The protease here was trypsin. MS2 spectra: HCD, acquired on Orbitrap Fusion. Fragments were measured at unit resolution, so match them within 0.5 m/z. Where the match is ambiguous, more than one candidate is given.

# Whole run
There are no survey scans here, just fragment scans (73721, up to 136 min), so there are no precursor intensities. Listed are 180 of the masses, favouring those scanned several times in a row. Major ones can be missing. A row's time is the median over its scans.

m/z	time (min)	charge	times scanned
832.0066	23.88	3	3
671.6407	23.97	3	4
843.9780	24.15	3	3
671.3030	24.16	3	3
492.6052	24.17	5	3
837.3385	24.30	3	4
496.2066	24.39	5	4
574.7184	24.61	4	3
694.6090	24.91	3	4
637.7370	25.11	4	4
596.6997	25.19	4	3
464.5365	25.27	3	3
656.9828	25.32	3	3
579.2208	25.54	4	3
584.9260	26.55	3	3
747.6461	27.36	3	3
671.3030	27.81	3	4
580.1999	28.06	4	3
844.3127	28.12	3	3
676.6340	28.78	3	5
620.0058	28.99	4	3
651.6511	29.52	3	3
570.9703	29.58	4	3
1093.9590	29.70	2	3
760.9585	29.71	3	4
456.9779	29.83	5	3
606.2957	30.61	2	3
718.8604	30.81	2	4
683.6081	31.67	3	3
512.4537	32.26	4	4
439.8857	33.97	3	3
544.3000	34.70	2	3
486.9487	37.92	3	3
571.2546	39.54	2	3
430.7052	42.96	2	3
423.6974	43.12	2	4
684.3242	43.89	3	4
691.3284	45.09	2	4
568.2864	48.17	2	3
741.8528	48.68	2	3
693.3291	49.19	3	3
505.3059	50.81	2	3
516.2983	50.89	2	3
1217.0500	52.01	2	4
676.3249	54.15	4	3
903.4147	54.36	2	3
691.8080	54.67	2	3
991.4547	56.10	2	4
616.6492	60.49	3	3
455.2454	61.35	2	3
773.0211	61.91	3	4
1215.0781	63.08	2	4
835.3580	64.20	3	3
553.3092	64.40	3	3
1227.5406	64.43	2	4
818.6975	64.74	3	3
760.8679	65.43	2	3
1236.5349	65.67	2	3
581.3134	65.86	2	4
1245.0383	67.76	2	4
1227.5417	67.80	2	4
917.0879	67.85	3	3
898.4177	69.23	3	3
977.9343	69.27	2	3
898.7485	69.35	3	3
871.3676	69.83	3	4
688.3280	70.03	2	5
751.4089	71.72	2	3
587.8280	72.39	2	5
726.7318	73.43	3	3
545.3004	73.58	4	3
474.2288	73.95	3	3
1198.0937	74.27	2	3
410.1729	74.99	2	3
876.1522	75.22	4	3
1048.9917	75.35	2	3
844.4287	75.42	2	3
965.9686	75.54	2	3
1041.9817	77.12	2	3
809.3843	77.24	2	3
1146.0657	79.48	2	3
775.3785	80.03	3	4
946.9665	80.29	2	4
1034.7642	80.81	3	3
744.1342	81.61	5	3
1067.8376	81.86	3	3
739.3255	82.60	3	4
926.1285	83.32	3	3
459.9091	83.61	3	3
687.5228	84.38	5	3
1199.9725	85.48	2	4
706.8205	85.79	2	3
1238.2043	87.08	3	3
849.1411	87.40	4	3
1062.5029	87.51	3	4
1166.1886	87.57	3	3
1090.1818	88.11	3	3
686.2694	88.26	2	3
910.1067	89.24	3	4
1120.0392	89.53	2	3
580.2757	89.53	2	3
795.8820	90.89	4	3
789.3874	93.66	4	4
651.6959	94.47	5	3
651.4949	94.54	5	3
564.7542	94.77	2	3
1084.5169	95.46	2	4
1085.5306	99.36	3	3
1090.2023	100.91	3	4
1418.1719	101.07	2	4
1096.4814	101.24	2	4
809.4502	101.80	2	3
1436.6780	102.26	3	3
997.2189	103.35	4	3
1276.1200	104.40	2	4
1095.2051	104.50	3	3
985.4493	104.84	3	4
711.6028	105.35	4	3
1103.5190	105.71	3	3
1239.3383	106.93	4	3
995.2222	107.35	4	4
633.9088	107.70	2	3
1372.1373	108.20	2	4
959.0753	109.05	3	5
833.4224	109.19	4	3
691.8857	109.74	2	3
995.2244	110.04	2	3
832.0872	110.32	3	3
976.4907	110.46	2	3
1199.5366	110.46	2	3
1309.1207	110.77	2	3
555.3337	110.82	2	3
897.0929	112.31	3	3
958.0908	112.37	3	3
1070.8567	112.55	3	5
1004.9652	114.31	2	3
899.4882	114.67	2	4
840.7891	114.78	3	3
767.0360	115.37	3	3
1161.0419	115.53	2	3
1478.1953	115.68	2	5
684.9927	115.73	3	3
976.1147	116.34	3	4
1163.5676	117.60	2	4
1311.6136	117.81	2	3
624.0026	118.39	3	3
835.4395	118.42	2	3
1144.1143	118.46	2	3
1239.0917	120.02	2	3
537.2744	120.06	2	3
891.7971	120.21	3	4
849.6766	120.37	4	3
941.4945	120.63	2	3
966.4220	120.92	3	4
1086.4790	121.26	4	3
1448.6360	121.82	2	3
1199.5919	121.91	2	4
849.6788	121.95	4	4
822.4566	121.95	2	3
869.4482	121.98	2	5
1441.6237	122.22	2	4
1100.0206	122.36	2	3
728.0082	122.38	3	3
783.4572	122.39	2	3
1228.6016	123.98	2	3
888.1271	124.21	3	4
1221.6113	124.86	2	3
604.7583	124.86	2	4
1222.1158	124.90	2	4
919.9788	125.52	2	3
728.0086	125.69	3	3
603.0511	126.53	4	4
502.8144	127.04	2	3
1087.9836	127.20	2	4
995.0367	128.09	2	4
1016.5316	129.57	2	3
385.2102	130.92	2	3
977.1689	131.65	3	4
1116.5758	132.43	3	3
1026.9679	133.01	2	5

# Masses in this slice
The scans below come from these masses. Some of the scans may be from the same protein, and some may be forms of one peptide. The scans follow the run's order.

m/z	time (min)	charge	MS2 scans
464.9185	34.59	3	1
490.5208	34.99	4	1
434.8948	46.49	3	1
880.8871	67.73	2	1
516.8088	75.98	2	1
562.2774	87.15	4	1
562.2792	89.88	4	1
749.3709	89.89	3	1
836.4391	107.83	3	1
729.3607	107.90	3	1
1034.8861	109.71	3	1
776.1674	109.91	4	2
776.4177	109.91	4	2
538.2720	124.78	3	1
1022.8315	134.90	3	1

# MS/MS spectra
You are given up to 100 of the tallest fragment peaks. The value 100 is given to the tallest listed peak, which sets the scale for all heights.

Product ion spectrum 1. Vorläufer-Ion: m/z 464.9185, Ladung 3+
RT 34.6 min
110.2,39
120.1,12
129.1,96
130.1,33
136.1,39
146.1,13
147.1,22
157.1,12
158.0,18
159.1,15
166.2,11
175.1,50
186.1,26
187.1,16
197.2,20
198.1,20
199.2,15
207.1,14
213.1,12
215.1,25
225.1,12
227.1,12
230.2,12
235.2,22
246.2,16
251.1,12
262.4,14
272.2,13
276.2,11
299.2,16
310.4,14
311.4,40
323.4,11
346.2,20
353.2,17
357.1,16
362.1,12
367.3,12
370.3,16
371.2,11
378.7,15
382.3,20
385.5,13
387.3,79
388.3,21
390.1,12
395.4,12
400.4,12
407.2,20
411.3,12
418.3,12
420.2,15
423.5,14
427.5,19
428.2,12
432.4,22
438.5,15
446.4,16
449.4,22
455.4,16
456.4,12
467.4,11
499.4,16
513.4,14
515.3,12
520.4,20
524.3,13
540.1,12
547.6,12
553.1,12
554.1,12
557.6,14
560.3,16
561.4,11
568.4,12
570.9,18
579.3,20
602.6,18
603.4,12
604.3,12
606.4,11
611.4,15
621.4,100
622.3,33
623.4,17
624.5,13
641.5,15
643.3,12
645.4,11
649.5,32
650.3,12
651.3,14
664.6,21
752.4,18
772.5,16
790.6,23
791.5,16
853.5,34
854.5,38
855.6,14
Fragment assignments: y1+ at 175.1, y3+ at 387.3, y4+ at 524.3, y5+ at 621.4, y5++ at 311.4, y6+ at 752.4, y7+ at 853.5, b6+ at 641.5, b7+ at 772.5, y7++ or b4+ at 427.5, imm. H at 110.2, y3+ 13C at 388.3, y5+ 13C at 622.3
Match: KLNALTMPHPDR - secure

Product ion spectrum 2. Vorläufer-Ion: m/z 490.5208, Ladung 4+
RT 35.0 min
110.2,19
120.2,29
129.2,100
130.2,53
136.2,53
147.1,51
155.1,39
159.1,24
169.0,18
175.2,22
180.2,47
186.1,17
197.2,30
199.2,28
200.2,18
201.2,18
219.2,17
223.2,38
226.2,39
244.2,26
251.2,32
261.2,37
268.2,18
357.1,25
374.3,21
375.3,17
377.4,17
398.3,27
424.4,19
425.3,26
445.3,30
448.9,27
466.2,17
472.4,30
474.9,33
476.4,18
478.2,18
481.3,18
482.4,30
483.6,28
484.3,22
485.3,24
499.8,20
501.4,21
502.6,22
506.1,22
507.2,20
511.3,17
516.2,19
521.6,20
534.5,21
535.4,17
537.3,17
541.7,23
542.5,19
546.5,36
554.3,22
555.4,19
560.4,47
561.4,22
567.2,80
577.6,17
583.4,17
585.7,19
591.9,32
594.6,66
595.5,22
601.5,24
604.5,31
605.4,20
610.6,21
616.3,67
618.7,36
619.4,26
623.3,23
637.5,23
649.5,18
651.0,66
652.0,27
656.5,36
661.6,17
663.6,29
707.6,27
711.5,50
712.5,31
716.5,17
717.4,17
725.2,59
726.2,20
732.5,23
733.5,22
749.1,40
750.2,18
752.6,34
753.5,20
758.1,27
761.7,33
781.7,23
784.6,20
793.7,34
Fragment assignments: y1+ at 147.1, y3+ at 374.3, y4+ at 445.3, y5+ at 546.5, y11++ at 591.9, y12++ at 656.5, y13++ at 725.2, y14++ at 781.7, y16+++ at 616.3, b3+ at 398.3, b4+ at 511.3, b10++ at 601.5, b11++ at 651.0, b12++ at 707.6, b13++ at 758.1, b14++ at 793.7, y1-H2O+ at 129.2, y2+ or b2+ at 261.2, b15+++ or y15+++ at 567.2, imm. H at 110.2
Match: LM(+15.99)HIHENRPGVLTALNK - secure

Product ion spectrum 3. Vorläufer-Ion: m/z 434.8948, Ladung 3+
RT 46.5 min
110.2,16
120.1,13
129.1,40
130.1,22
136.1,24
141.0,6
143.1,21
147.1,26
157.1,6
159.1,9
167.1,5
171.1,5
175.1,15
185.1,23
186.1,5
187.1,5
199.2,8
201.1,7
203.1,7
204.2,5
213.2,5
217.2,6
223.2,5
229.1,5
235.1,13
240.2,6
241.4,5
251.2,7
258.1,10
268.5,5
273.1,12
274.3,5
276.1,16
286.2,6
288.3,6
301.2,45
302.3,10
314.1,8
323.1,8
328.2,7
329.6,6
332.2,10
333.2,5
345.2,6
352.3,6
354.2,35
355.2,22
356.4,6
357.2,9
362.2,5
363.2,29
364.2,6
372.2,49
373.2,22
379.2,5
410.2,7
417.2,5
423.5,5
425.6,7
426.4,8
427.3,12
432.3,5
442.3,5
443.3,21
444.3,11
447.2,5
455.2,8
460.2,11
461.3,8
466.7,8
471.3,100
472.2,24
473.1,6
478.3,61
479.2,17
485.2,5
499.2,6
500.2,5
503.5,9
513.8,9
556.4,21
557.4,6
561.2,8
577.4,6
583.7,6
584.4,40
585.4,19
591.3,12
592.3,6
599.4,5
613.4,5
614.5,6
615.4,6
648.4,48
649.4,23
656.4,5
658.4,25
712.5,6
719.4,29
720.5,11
Fragment assignments: y1+ at 147.1, y2+ at 276.1, y3+ at 363.2, y4+ at 478.3, y5+ at 591.3, y6+ at 648.4, y7+ at 719.4, b2+ at 301.2, b3+ at 372.2, b4+ at 471.3, b5+ at 584.4, b7+ at 712.5, b7++ at 357.2, y1-H2O+ at 129.1, y2-H2O+ at 258.1, y3-H2O+ at 345.2, y4-H2O+ at 460.2, b3-H2O+ at 354.2, a2+ at 273.1, a4+ at 443.3, imm. Y at 136.1, y3+ 13C at 364.2, b4+ 13C at 472.2, y4+ 13C at 479.2, b5+ 13C at 585.4, y6+ 13C at 649.4, y7+ 13C at 720.5
Match: HYAVLAGIDSEK - secure

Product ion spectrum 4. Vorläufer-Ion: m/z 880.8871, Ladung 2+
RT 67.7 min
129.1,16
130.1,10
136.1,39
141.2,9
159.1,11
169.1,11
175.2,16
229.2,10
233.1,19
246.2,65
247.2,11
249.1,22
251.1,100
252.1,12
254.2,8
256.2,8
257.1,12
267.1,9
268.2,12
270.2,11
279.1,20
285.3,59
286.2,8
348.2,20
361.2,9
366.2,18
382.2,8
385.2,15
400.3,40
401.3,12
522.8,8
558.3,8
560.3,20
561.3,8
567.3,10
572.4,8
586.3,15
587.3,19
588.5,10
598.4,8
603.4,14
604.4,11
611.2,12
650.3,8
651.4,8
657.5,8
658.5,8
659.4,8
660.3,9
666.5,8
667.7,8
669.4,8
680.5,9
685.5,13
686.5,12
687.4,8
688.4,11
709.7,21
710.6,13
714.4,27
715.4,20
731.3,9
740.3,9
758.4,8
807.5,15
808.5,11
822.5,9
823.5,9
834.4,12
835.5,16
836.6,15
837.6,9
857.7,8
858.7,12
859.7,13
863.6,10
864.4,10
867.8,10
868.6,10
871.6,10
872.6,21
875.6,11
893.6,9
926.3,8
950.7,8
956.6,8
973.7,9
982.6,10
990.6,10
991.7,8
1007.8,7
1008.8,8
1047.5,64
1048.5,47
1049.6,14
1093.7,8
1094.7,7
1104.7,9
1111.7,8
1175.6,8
Fragment assignments: y1+ at 175.2, y2+ at 246.2, y3+ at 361.2, y5+ at 587.3, y6+ at 688.4, y7+ at 835.5, y9+ at 1047.5, y10+ at 1175.6, y13++ at 807.5, b2+ at 285.3, b3+ at 400.3, b4+ at 586.3, b5+ at 714.4, b7+ at 926.3, y2-NH3+ at 229.2, b2-H2O+ at 267.1, b3-H2O+ at 382.2, a2+ at 257.1, a4+ at 558.3, imm. W at 159.1, b3+ 13C at 401.3, y9+ 13C at 1048.5
Match: FHDWQPDFTPEN(+0.98)AR - secure

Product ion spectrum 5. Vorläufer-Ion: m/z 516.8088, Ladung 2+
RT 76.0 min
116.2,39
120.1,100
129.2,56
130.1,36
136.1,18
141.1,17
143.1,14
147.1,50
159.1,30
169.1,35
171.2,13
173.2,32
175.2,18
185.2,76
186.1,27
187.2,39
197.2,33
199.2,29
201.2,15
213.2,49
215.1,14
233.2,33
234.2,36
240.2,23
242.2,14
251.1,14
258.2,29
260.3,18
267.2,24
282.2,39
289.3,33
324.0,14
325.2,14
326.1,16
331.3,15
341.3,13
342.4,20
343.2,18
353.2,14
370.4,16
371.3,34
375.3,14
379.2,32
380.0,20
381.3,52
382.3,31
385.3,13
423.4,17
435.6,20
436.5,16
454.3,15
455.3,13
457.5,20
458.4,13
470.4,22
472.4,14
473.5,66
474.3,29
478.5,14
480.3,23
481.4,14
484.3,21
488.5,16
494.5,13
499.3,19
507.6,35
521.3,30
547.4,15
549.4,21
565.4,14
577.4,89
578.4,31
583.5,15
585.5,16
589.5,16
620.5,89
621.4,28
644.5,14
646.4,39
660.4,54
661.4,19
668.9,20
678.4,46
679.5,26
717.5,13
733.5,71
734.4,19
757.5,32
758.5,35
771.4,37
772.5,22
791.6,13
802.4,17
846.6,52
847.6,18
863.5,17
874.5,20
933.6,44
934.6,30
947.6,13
Fragment assignments: y1+ at 147.1, y2+ at 260.3, y3+ at 331.3, y5+ at 521.3, y6+ at 620.5, y7+ at 733.5, y8+ at 846.6, y9+ at 933.6, b2+ at 187.2, y1-H2O+ at 129.2, b3-H2O+ at 282.2, a2+ at 159.1, a4+ at 385.3, p-H2O++ at 507.6, y6+ 13C at 621.4, y7+ 13C at 734.4, y8+ 13C at 847.6, y9+ 13C at 934.6
Match: VSLIVCSALK - probable

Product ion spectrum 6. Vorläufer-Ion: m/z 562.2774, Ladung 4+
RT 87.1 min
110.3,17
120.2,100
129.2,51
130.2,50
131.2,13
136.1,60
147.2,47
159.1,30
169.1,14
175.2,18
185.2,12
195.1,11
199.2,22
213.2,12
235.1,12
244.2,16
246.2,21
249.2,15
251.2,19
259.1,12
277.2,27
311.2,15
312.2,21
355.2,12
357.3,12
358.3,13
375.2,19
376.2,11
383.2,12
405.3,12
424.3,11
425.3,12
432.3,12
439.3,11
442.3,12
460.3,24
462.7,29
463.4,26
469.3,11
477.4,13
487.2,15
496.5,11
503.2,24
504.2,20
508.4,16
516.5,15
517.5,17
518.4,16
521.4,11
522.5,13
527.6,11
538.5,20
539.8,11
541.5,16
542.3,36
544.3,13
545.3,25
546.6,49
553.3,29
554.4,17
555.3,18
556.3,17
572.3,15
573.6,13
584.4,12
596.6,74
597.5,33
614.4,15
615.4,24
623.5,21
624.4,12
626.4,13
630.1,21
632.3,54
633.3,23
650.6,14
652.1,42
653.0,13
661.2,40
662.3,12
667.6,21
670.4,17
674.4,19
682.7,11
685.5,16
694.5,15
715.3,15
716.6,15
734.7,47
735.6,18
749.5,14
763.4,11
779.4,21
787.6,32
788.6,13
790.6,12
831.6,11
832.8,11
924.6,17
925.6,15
Fragment assignments: y1+ at 147.2, y2+ at 246.2, y3+ at 432.3, y4+ at 545.3, y5+ at 674.4, y6+ at 787.6, y7+ at 924.6, y10++ at 596.6, y11++ at 661.2, y12++ at 734.7, b2+ at 244.2, b3+ at 375.2, b4+ at 503.2, b5+ at 632.3, b6+ at 779.4, y1-H2O+ at 129.2, imm. F at 120.2, imm. W at 159.1, b5+ 13C at 633.3, y6+ 13C at 788.6
Match: KDMQEM(+15.99)FEAPVHLELWVK - secure

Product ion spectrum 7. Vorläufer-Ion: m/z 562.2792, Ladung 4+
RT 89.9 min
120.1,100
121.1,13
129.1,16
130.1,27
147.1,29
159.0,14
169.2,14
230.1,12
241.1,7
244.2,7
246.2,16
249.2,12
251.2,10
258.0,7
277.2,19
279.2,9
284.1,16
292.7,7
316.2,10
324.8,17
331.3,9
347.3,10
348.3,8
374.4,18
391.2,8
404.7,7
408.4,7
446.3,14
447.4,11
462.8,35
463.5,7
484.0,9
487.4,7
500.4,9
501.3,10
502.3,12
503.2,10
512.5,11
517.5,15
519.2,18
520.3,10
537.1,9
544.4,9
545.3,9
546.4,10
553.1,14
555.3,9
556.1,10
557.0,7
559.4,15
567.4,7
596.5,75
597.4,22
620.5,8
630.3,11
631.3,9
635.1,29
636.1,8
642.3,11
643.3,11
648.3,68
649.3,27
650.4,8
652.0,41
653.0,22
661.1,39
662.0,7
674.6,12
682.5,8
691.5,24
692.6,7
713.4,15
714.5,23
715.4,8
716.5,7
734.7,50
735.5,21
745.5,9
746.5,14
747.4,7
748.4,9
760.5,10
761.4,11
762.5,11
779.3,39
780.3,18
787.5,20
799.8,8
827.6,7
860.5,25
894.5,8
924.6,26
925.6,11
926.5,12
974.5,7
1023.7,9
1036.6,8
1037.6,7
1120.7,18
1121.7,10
The same precursor as scan 6, but 3 min later. A modification may sit on another residue here, which would move the fragments between the two sites. The peaks in common include scan 6's b6+, y1+, y2+, y6+, y7+, y10++, y11++ and y12++.
Fragment assignments: y1+ at 147.1, y2+ at 246.2, y6+ at 787.5, y7+ at 924.6, y7++ at 462.8, y8+ at 1023.7, y8++ at 512.5, y9+ at 1120.7, y10++ at 596.5, y11++ at 661.1, y12++ at 734.7, y13++ at 799.8, b2+ at 244.2, b3+ at 391.2, b4+ at 519.2, b5+ at 648.3, b5++ at 324.8, b6+ at 779.3, y1-NH3+ at 130.1, y11-H2O++ at 652.0, b5-H2O+ at 630.3, imm. F at 120.1, imm. W at 159.0, b5+ 13C at 649.3, b6+ 13C at 780.3, y7+ 13C at 925.6, y9+ 13C at 1121.7
Match: KDM(+15.99)QEMFEAPVHLELWVK - secure

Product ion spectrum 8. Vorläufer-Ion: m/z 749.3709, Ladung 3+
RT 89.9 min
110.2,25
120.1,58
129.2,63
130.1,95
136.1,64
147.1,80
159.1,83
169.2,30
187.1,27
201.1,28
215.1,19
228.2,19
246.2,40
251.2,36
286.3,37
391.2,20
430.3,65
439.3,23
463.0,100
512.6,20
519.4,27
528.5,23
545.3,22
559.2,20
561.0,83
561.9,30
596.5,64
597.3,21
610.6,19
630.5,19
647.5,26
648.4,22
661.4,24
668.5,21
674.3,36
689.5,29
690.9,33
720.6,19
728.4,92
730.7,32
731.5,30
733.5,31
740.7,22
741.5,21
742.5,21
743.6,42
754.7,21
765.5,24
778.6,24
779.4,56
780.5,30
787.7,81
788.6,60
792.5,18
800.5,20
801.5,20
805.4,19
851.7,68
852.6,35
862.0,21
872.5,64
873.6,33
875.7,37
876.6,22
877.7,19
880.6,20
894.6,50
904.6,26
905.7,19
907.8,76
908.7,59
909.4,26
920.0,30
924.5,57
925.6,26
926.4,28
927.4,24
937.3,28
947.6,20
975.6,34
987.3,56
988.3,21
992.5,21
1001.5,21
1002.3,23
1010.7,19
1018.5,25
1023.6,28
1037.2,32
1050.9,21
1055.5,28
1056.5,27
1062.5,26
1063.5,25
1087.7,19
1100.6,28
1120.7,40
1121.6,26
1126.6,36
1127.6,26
The same neutral mass as scan 7, at another charge and at about the same time. The peaks in common include that scan's b6+, y1+, y2+, y6+, y7+, y8+, y9+ and y10++.
Fragment assignments: y1+ at 147.1, y2+ at 246.2, y4+ at 545.3, y5+ at 674.3, y6+ at 787.7, y7+ at 924.5, y8+ at 1023.6, y9+ at 1120.7, y9++ at 561.0, y10++ at 596.5, y16++ at 1002.3, b3+ at 391.2, b6+ at 779.4, b7+ at 926.4, b8+ at 1055.5, b9+ at 1126.6, b12++ at 730.7, b14++ at 851.7, b15++ at 907.8, y1-H2O+ at 129.2, y2-H2O+ at 228.2, p-H2O+++ at 743.6, imm. H at 110.2, imm. F at 120.1, imm. W at 159.1, b6+ 13C at 780.5, y7+ 13C at 925.6, y9+ 13C at 1121.6, b9+ 13C at 1127.6
Match: KDM(+15.99)QEMFEAPVHLELWVK - probable

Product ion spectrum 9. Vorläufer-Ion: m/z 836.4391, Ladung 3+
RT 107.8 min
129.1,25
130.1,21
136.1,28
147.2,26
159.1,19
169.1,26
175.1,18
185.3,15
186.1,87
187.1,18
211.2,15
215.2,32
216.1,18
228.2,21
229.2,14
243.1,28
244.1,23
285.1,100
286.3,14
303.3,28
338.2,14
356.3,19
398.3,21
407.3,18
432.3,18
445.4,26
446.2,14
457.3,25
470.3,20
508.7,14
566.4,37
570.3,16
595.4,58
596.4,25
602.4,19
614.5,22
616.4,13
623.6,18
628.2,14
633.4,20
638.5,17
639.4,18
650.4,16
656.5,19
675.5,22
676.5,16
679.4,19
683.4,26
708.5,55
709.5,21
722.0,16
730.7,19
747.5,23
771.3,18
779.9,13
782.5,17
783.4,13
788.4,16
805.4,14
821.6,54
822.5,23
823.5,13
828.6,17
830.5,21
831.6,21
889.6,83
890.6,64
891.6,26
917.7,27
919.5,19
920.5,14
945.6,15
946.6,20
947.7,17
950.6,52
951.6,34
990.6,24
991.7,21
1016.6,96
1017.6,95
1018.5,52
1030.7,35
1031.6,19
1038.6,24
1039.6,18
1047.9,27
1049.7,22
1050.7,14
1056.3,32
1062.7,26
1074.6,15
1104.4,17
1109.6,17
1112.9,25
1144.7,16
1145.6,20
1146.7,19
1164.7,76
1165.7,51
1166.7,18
Fragment assignments: y1+ at 175.1, y7+ at 675.5, y12++ at 616.4, b4++ at 215.2, b7+ at 656.5, b15++ at 730.7, a2+ at 186.1, b13++ or b7-H2O+ at 638.5, y10-NH3+ or y21-H2O++ at 1030.7, p-H2O+++ at 830.5, imm. Y at 136.1, imm. W at 159.1
Match: GRSQGVAAYGAKEALEWGTTGAGLR via the M+1 peak - uncertain; alternatively NLEDLGLEFVFPDTSDSLVLVGK - outside chance

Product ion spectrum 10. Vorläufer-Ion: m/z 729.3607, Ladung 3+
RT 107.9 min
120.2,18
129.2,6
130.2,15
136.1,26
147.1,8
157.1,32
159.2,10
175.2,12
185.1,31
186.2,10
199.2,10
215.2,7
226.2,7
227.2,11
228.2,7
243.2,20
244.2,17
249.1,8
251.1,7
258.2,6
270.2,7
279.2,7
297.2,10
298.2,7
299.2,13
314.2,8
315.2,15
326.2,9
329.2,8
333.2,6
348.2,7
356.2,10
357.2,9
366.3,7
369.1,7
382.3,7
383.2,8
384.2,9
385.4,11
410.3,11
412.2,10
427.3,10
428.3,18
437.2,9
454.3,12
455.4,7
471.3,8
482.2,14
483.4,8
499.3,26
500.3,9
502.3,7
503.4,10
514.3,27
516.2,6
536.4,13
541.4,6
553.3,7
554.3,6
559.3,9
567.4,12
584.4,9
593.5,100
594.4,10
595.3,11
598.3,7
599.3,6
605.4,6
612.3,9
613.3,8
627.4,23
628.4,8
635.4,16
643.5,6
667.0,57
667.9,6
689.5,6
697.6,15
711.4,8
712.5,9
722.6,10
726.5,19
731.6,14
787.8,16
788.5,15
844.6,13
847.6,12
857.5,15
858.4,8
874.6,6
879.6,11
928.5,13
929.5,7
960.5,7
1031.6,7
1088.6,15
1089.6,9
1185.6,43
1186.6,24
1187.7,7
Fragment assignments: y1+ at 175.2, y3+ at 427.3, y4+ at 514.3, y5+ at 627.4, y6+ at 726.5, y7+ at 857.5, y8+ at 928.5, y9+ at 1031.6, y10+ at 1088.6, y11+ at 1185.6, y11++ at 593.5, y12++ at 667.0, y13++ at 731.6, y15++ at 844.6, b2+ at 185.1, b3+ at 314.2, b4+ at 428.3, b5+ at 499.3, b6+ at 612.3, b6-NH3+ at 595.3, a5+ at 471.3, a2+ or y1-H2O+ at 157.1, b4-H2O+ or y3-NH3+ at 410.3, a6+ or y11-H2O++ at 584.4, imm. F at 120.2, b5+ 13C at 500.3, y5+ 13C at 628.4, y7+ 13C at 858.4, y8+ 13C at 929.5, y10+ 13C at 1089.6, y11+ 13C at 1186.6
Match: ALENALLEFPGCAMVISHDR - probable

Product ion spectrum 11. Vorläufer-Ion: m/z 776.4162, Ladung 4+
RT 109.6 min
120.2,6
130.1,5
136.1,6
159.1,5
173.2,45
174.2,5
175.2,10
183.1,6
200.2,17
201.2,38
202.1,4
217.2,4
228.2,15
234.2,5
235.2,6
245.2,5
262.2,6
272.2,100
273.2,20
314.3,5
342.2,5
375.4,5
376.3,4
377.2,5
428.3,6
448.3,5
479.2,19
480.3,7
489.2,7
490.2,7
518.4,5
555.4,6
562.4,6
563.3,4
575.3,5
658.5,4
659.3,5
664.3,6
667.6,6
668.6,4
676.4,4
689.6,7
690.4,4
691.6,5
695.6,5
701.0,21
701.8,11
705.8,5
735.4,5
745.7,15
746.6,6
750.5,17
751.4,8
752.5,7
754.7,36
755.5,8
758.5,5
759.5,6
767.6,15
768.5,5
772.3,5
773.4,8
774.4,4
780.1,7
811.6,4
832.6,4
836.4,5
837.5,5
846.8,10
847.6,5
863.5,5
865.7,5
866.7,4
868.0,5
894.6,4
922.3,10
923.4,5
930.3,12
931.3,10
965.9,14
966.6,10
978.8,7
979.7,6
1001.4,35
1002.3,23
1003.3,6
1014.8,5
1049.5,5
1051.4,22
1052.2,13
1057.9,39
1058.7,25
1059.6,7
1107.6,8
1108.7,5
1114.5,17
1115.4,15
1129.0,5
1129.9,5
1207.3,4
Fragment assignments: y1+ at 175.2, y2+ at 272.2, y6+ at 750.5, y7+ at 863.5, y9+ at 1107.6, y17++ at 965.9, y19++ at 1057.9, y20++ at 1114.5, y22++ at 1207.3, b2+ at 201.2, b3+ at 314.3, b4+ at 428.3, b5+ at 575.3, b2-H2O+ at 183.1, a2+ at 173.2, y18++ or y27+++ at 1001.4, imm. F at 120.2, y6+ 13C at 751.4, y9+ 13C at 1108.7
Match: TVINFDNAIIAAGSRPIQ(+0.98)LPFIPHEDPR - uncertain; alternatively TVINFDNAIIAAGSRPIQLPFIPHEDPR via the M+1 peak - outside chance; alternatively TVINFDN(+0.98)AIIAAGSRPIQLPFIPHEDPR - outside chance

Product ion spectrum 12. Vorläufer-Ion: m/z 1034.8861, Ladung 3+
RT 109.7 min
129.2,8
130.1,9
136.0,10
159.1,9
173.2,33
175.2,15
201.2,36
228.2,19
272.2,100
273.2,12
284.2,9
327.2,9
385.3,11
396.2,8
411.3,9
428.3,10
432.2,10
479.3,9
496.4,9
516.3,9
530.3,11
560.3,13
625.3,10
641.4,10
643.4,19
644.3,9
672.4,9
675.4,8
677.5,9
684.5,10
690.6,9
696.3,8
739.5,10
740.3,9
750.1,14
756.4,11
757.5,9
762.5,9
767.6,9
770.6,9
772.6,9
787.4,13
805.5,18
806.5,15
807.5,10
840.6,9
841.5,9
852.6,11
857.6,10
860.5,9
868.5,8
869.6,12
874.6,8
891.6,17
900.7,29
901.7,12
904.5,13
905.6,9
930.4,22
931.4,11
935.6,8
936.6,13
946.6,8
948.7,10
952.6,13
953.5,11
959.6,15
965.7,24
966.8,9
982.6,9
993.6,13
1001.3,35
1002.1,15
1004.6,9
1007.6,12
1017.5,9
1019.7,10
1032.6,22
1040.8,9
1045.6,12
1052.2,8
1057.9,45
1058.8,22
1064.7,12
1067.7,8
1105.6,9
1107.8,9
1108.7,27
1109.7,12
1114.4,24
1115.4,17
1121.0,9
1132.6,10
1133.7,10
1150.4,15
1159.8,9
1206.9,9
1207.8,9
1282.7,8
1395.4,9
Fragment assignments: y1+ at 175.2, y2+ at 272.2, y4+ at 516.3, y9+ at 1107.8, y19++ at 1057.9, y21++ at 1150.4, y25++ at 1395.4, b2+ at 201.2, b4+ at 428.3, b15++ at 772.6, b21++ at 1121.0, b6-H2O+ at 672.4, b7-NH3+ at 787.4, a2+ at 173.2, y27+++ or y18++ at 1001.3
Match: TVINFDNAIIAAGSRPIQ(+0.98)LPFIPHEDPR - favoured; alternatively TVINFDN(+0.98)AIIAAGSRPIQLPFIPHEDPR - outside chance

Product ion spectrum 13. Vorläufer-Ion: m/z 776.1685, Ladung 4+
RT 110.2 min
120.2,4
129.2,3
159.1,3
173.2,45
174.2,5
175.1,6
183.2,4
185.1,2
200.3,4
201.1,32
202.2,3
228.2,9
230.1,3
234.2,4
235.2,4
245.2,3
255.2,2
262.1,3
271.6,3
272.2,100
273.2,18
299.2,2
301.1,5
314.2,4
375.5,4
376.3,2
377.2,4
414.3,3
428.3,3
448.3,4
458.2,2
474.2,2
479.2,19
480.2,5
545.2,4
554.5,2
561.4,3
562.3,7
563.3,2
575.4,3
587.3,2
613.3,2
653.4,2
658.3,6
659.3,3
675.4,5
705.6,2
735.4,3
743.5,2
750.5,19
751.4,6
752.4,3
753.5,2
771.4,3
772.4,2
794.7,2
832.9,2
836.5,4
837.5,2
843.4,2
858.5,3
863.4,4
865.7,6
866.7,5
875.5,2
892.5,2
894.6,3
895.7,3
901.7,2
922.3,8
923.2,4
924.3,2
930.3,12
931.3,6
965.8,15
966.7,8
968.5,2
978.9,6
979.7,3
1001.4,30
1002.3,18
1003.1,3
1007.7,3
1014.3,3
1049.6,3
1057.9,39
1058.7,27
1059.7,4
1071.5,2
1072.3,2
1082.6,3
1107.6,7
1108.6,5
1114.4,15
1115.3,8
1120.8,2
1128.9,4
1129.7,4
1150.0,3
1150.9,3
Fragment assignments: y1+ at 175.1, y2+ at 272.2, y5+ at 653.4, y6+ at 750.5, y7+ at 863.4, y9+ at 1107.6, y17++ at 965.8, y18++ at 1001.4, y19++ at 1057.9, y20++ at 1114.4, b2+ at 201.1, b3+ at 314.2, b4+ at 428.3, b5+ at 575.4, b8+ at 875.5, b2-H2O+ at 183.2, a2+ at 173.2, y16++ or y25+++ at 930.3, imm. F at 120.2, y6+ 13C at 751.4, y9+ 13C at 1108.6
Match: TVINFDNAIIAAGSRPIQLPFIPHEDPR - secure

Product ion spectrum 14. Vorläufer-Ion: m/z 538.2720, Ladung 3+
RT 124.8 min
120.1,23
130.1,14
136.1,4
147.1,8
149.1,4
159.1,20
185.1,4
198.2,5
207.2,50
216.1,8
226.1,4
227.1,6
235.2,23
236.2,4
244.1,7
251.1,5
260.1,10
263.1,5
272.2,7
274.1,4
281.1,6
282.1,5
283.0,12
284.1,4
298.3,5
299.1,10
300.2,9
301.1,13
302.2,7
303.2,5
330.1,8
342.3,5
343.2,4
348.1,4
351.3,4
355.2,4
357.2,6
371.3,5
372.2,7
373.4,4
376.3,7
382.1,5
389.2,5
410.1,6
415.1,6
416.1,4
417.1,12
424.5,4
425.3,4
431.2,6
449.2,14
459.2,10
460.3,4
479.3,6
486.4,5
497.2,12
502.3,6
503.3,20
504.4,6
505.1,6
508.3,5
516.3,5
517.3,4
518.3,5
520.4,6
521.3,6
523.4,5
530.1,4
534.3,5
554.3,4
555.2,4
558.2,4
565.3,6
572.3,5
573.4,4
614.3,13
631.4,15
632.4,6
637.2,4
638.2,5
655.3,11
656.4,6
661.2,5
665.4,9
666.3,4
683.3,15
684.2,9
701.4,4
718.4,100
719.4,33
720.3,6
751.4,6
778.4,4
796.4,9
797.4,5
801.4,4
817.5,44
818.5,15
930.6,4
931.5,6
Fragment assignments: y1+ at 147.1, y2+ at 260.1, y3+ at 389.2, y4+ at 503.3, y5+ at 631.4, y6+ at 718.4, y7+ at 817.5, y8+ at 930.6, b2+ at 235.2, b3+ at 382.1, b4+ at 497.2, b5+ at 683.3, b6+ at 796.4, y1-NH3+ at 130.1, y5-NH3+ at 614.3, b4-H2O+ at 479.3, b5-H2O+ at 665.4, a2+ at 207.2, a5+ at 655.3, imm. F at 120.1, imm. W at 159.1, y4+ 13C at 504.4, y5+ 13C at 632.4, b5-H2O+ 13C at 666.3, b5+ 13C at 684.2, y6+ 13C at 719.4, b6+ 13C at 797.4, y7+ 13C at 818.5
Match: SFFDWLVSQNELK - secure

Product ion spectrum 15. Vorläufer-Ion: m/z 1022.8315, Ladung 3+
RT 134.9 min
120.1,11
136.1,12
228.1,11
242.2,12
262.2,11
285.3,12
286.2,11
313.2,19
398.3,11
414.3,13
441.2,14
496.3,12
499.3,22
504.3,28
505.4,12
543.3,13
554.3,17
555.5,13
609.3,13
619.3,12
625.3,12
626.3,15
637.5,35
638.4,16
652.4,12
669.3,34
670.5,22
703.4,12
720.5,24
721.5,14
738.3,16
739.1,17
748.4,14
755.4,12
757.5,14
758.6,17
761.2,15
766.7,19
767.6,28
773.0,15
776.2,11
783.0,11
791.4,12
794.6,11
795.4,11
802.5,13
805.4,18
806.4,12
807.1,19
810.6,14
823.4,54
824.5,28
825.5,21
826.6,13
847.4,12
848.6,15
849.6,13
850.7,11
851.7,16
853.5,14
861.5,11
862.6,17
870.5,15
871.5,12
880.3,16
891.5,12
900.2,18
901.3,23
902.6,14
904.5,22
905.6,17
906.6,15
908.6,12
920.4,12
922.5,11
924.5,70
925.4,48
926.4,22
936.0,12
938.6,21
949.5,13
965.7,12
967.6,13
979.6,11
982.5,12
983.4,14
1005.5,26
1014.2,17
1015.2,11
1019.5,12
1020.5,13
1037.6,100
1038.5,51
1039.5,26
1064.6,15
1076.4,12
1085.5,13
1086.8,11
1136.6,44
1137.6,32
Fragment assignments: y2+ at 262.2, y4+ at 504.3, y5+ at 619.3, y6+ at 720.5, y7+ at 823.4, y8+ at 924.5, y9+ at 1037.6, y10+ at 1136.6, b3+ at 242.2, b4+ at 313.2, b8+ at 669.3, b11+ at 938.6, b12+ at 1085.5, b14++ at 637.5, y7-H2O+ at 805.4, y9-H2O+ at 1019.5, y9-NH3+ at 1020.5, imm. F at 120.1, y4+ 13C at 505.4, y6+ 13C at 721.5, y7+ 13C at 824.5, y8+ 13C at 925.4, y9+ 13C at 1038.5, y10+ 13C at 1137.6
Match: LGAALGADPATFMGMAGLGDLVLTCTDNQSR - probable

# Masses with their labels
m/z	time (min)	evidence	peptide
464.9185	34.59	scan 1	KLNALTMPHPDR
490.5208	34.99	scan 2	LM(+15.99)HIHENRPGVLTALNK
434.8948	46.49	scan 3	HYAVLAGIDSEK
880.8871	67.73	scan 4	FHDWQPDFTPEN(+0.98)AR
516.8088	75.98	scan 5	VSLIVCSALK
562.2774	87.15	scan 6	KDMQEM(+15.99)FEAPVHLELWVK
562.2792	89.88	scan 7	KDM(+15.99)QEMFEAPVHLELWVK
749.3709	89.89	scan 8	KDM(+15.99)QEMFEAPVHLELWVK
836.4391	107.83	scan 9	GRSQGVAAYGAKEALEWGTTGAGLR via the M+1 peak (only a guess)
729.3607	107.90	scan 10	ALENALLEFPGCAMVISHDR
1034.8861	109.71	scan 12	TVINFDNAIIAAGSRPIQ(+0.98)LPFIPHEDPR (uncertain)
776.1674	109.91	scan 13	TVINFDNAIIAAGSRPIQLPFIPHEDPR
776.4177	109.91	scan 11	TVINFDNAIIAAGSRPIQ(+0.98)LPFIPHEDPR (uncertain)
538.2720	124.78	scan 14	SFFDWLVSQNELK
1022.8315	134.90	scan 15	LGAALGADPATFMGMAGLGDLVLTCTDNQSR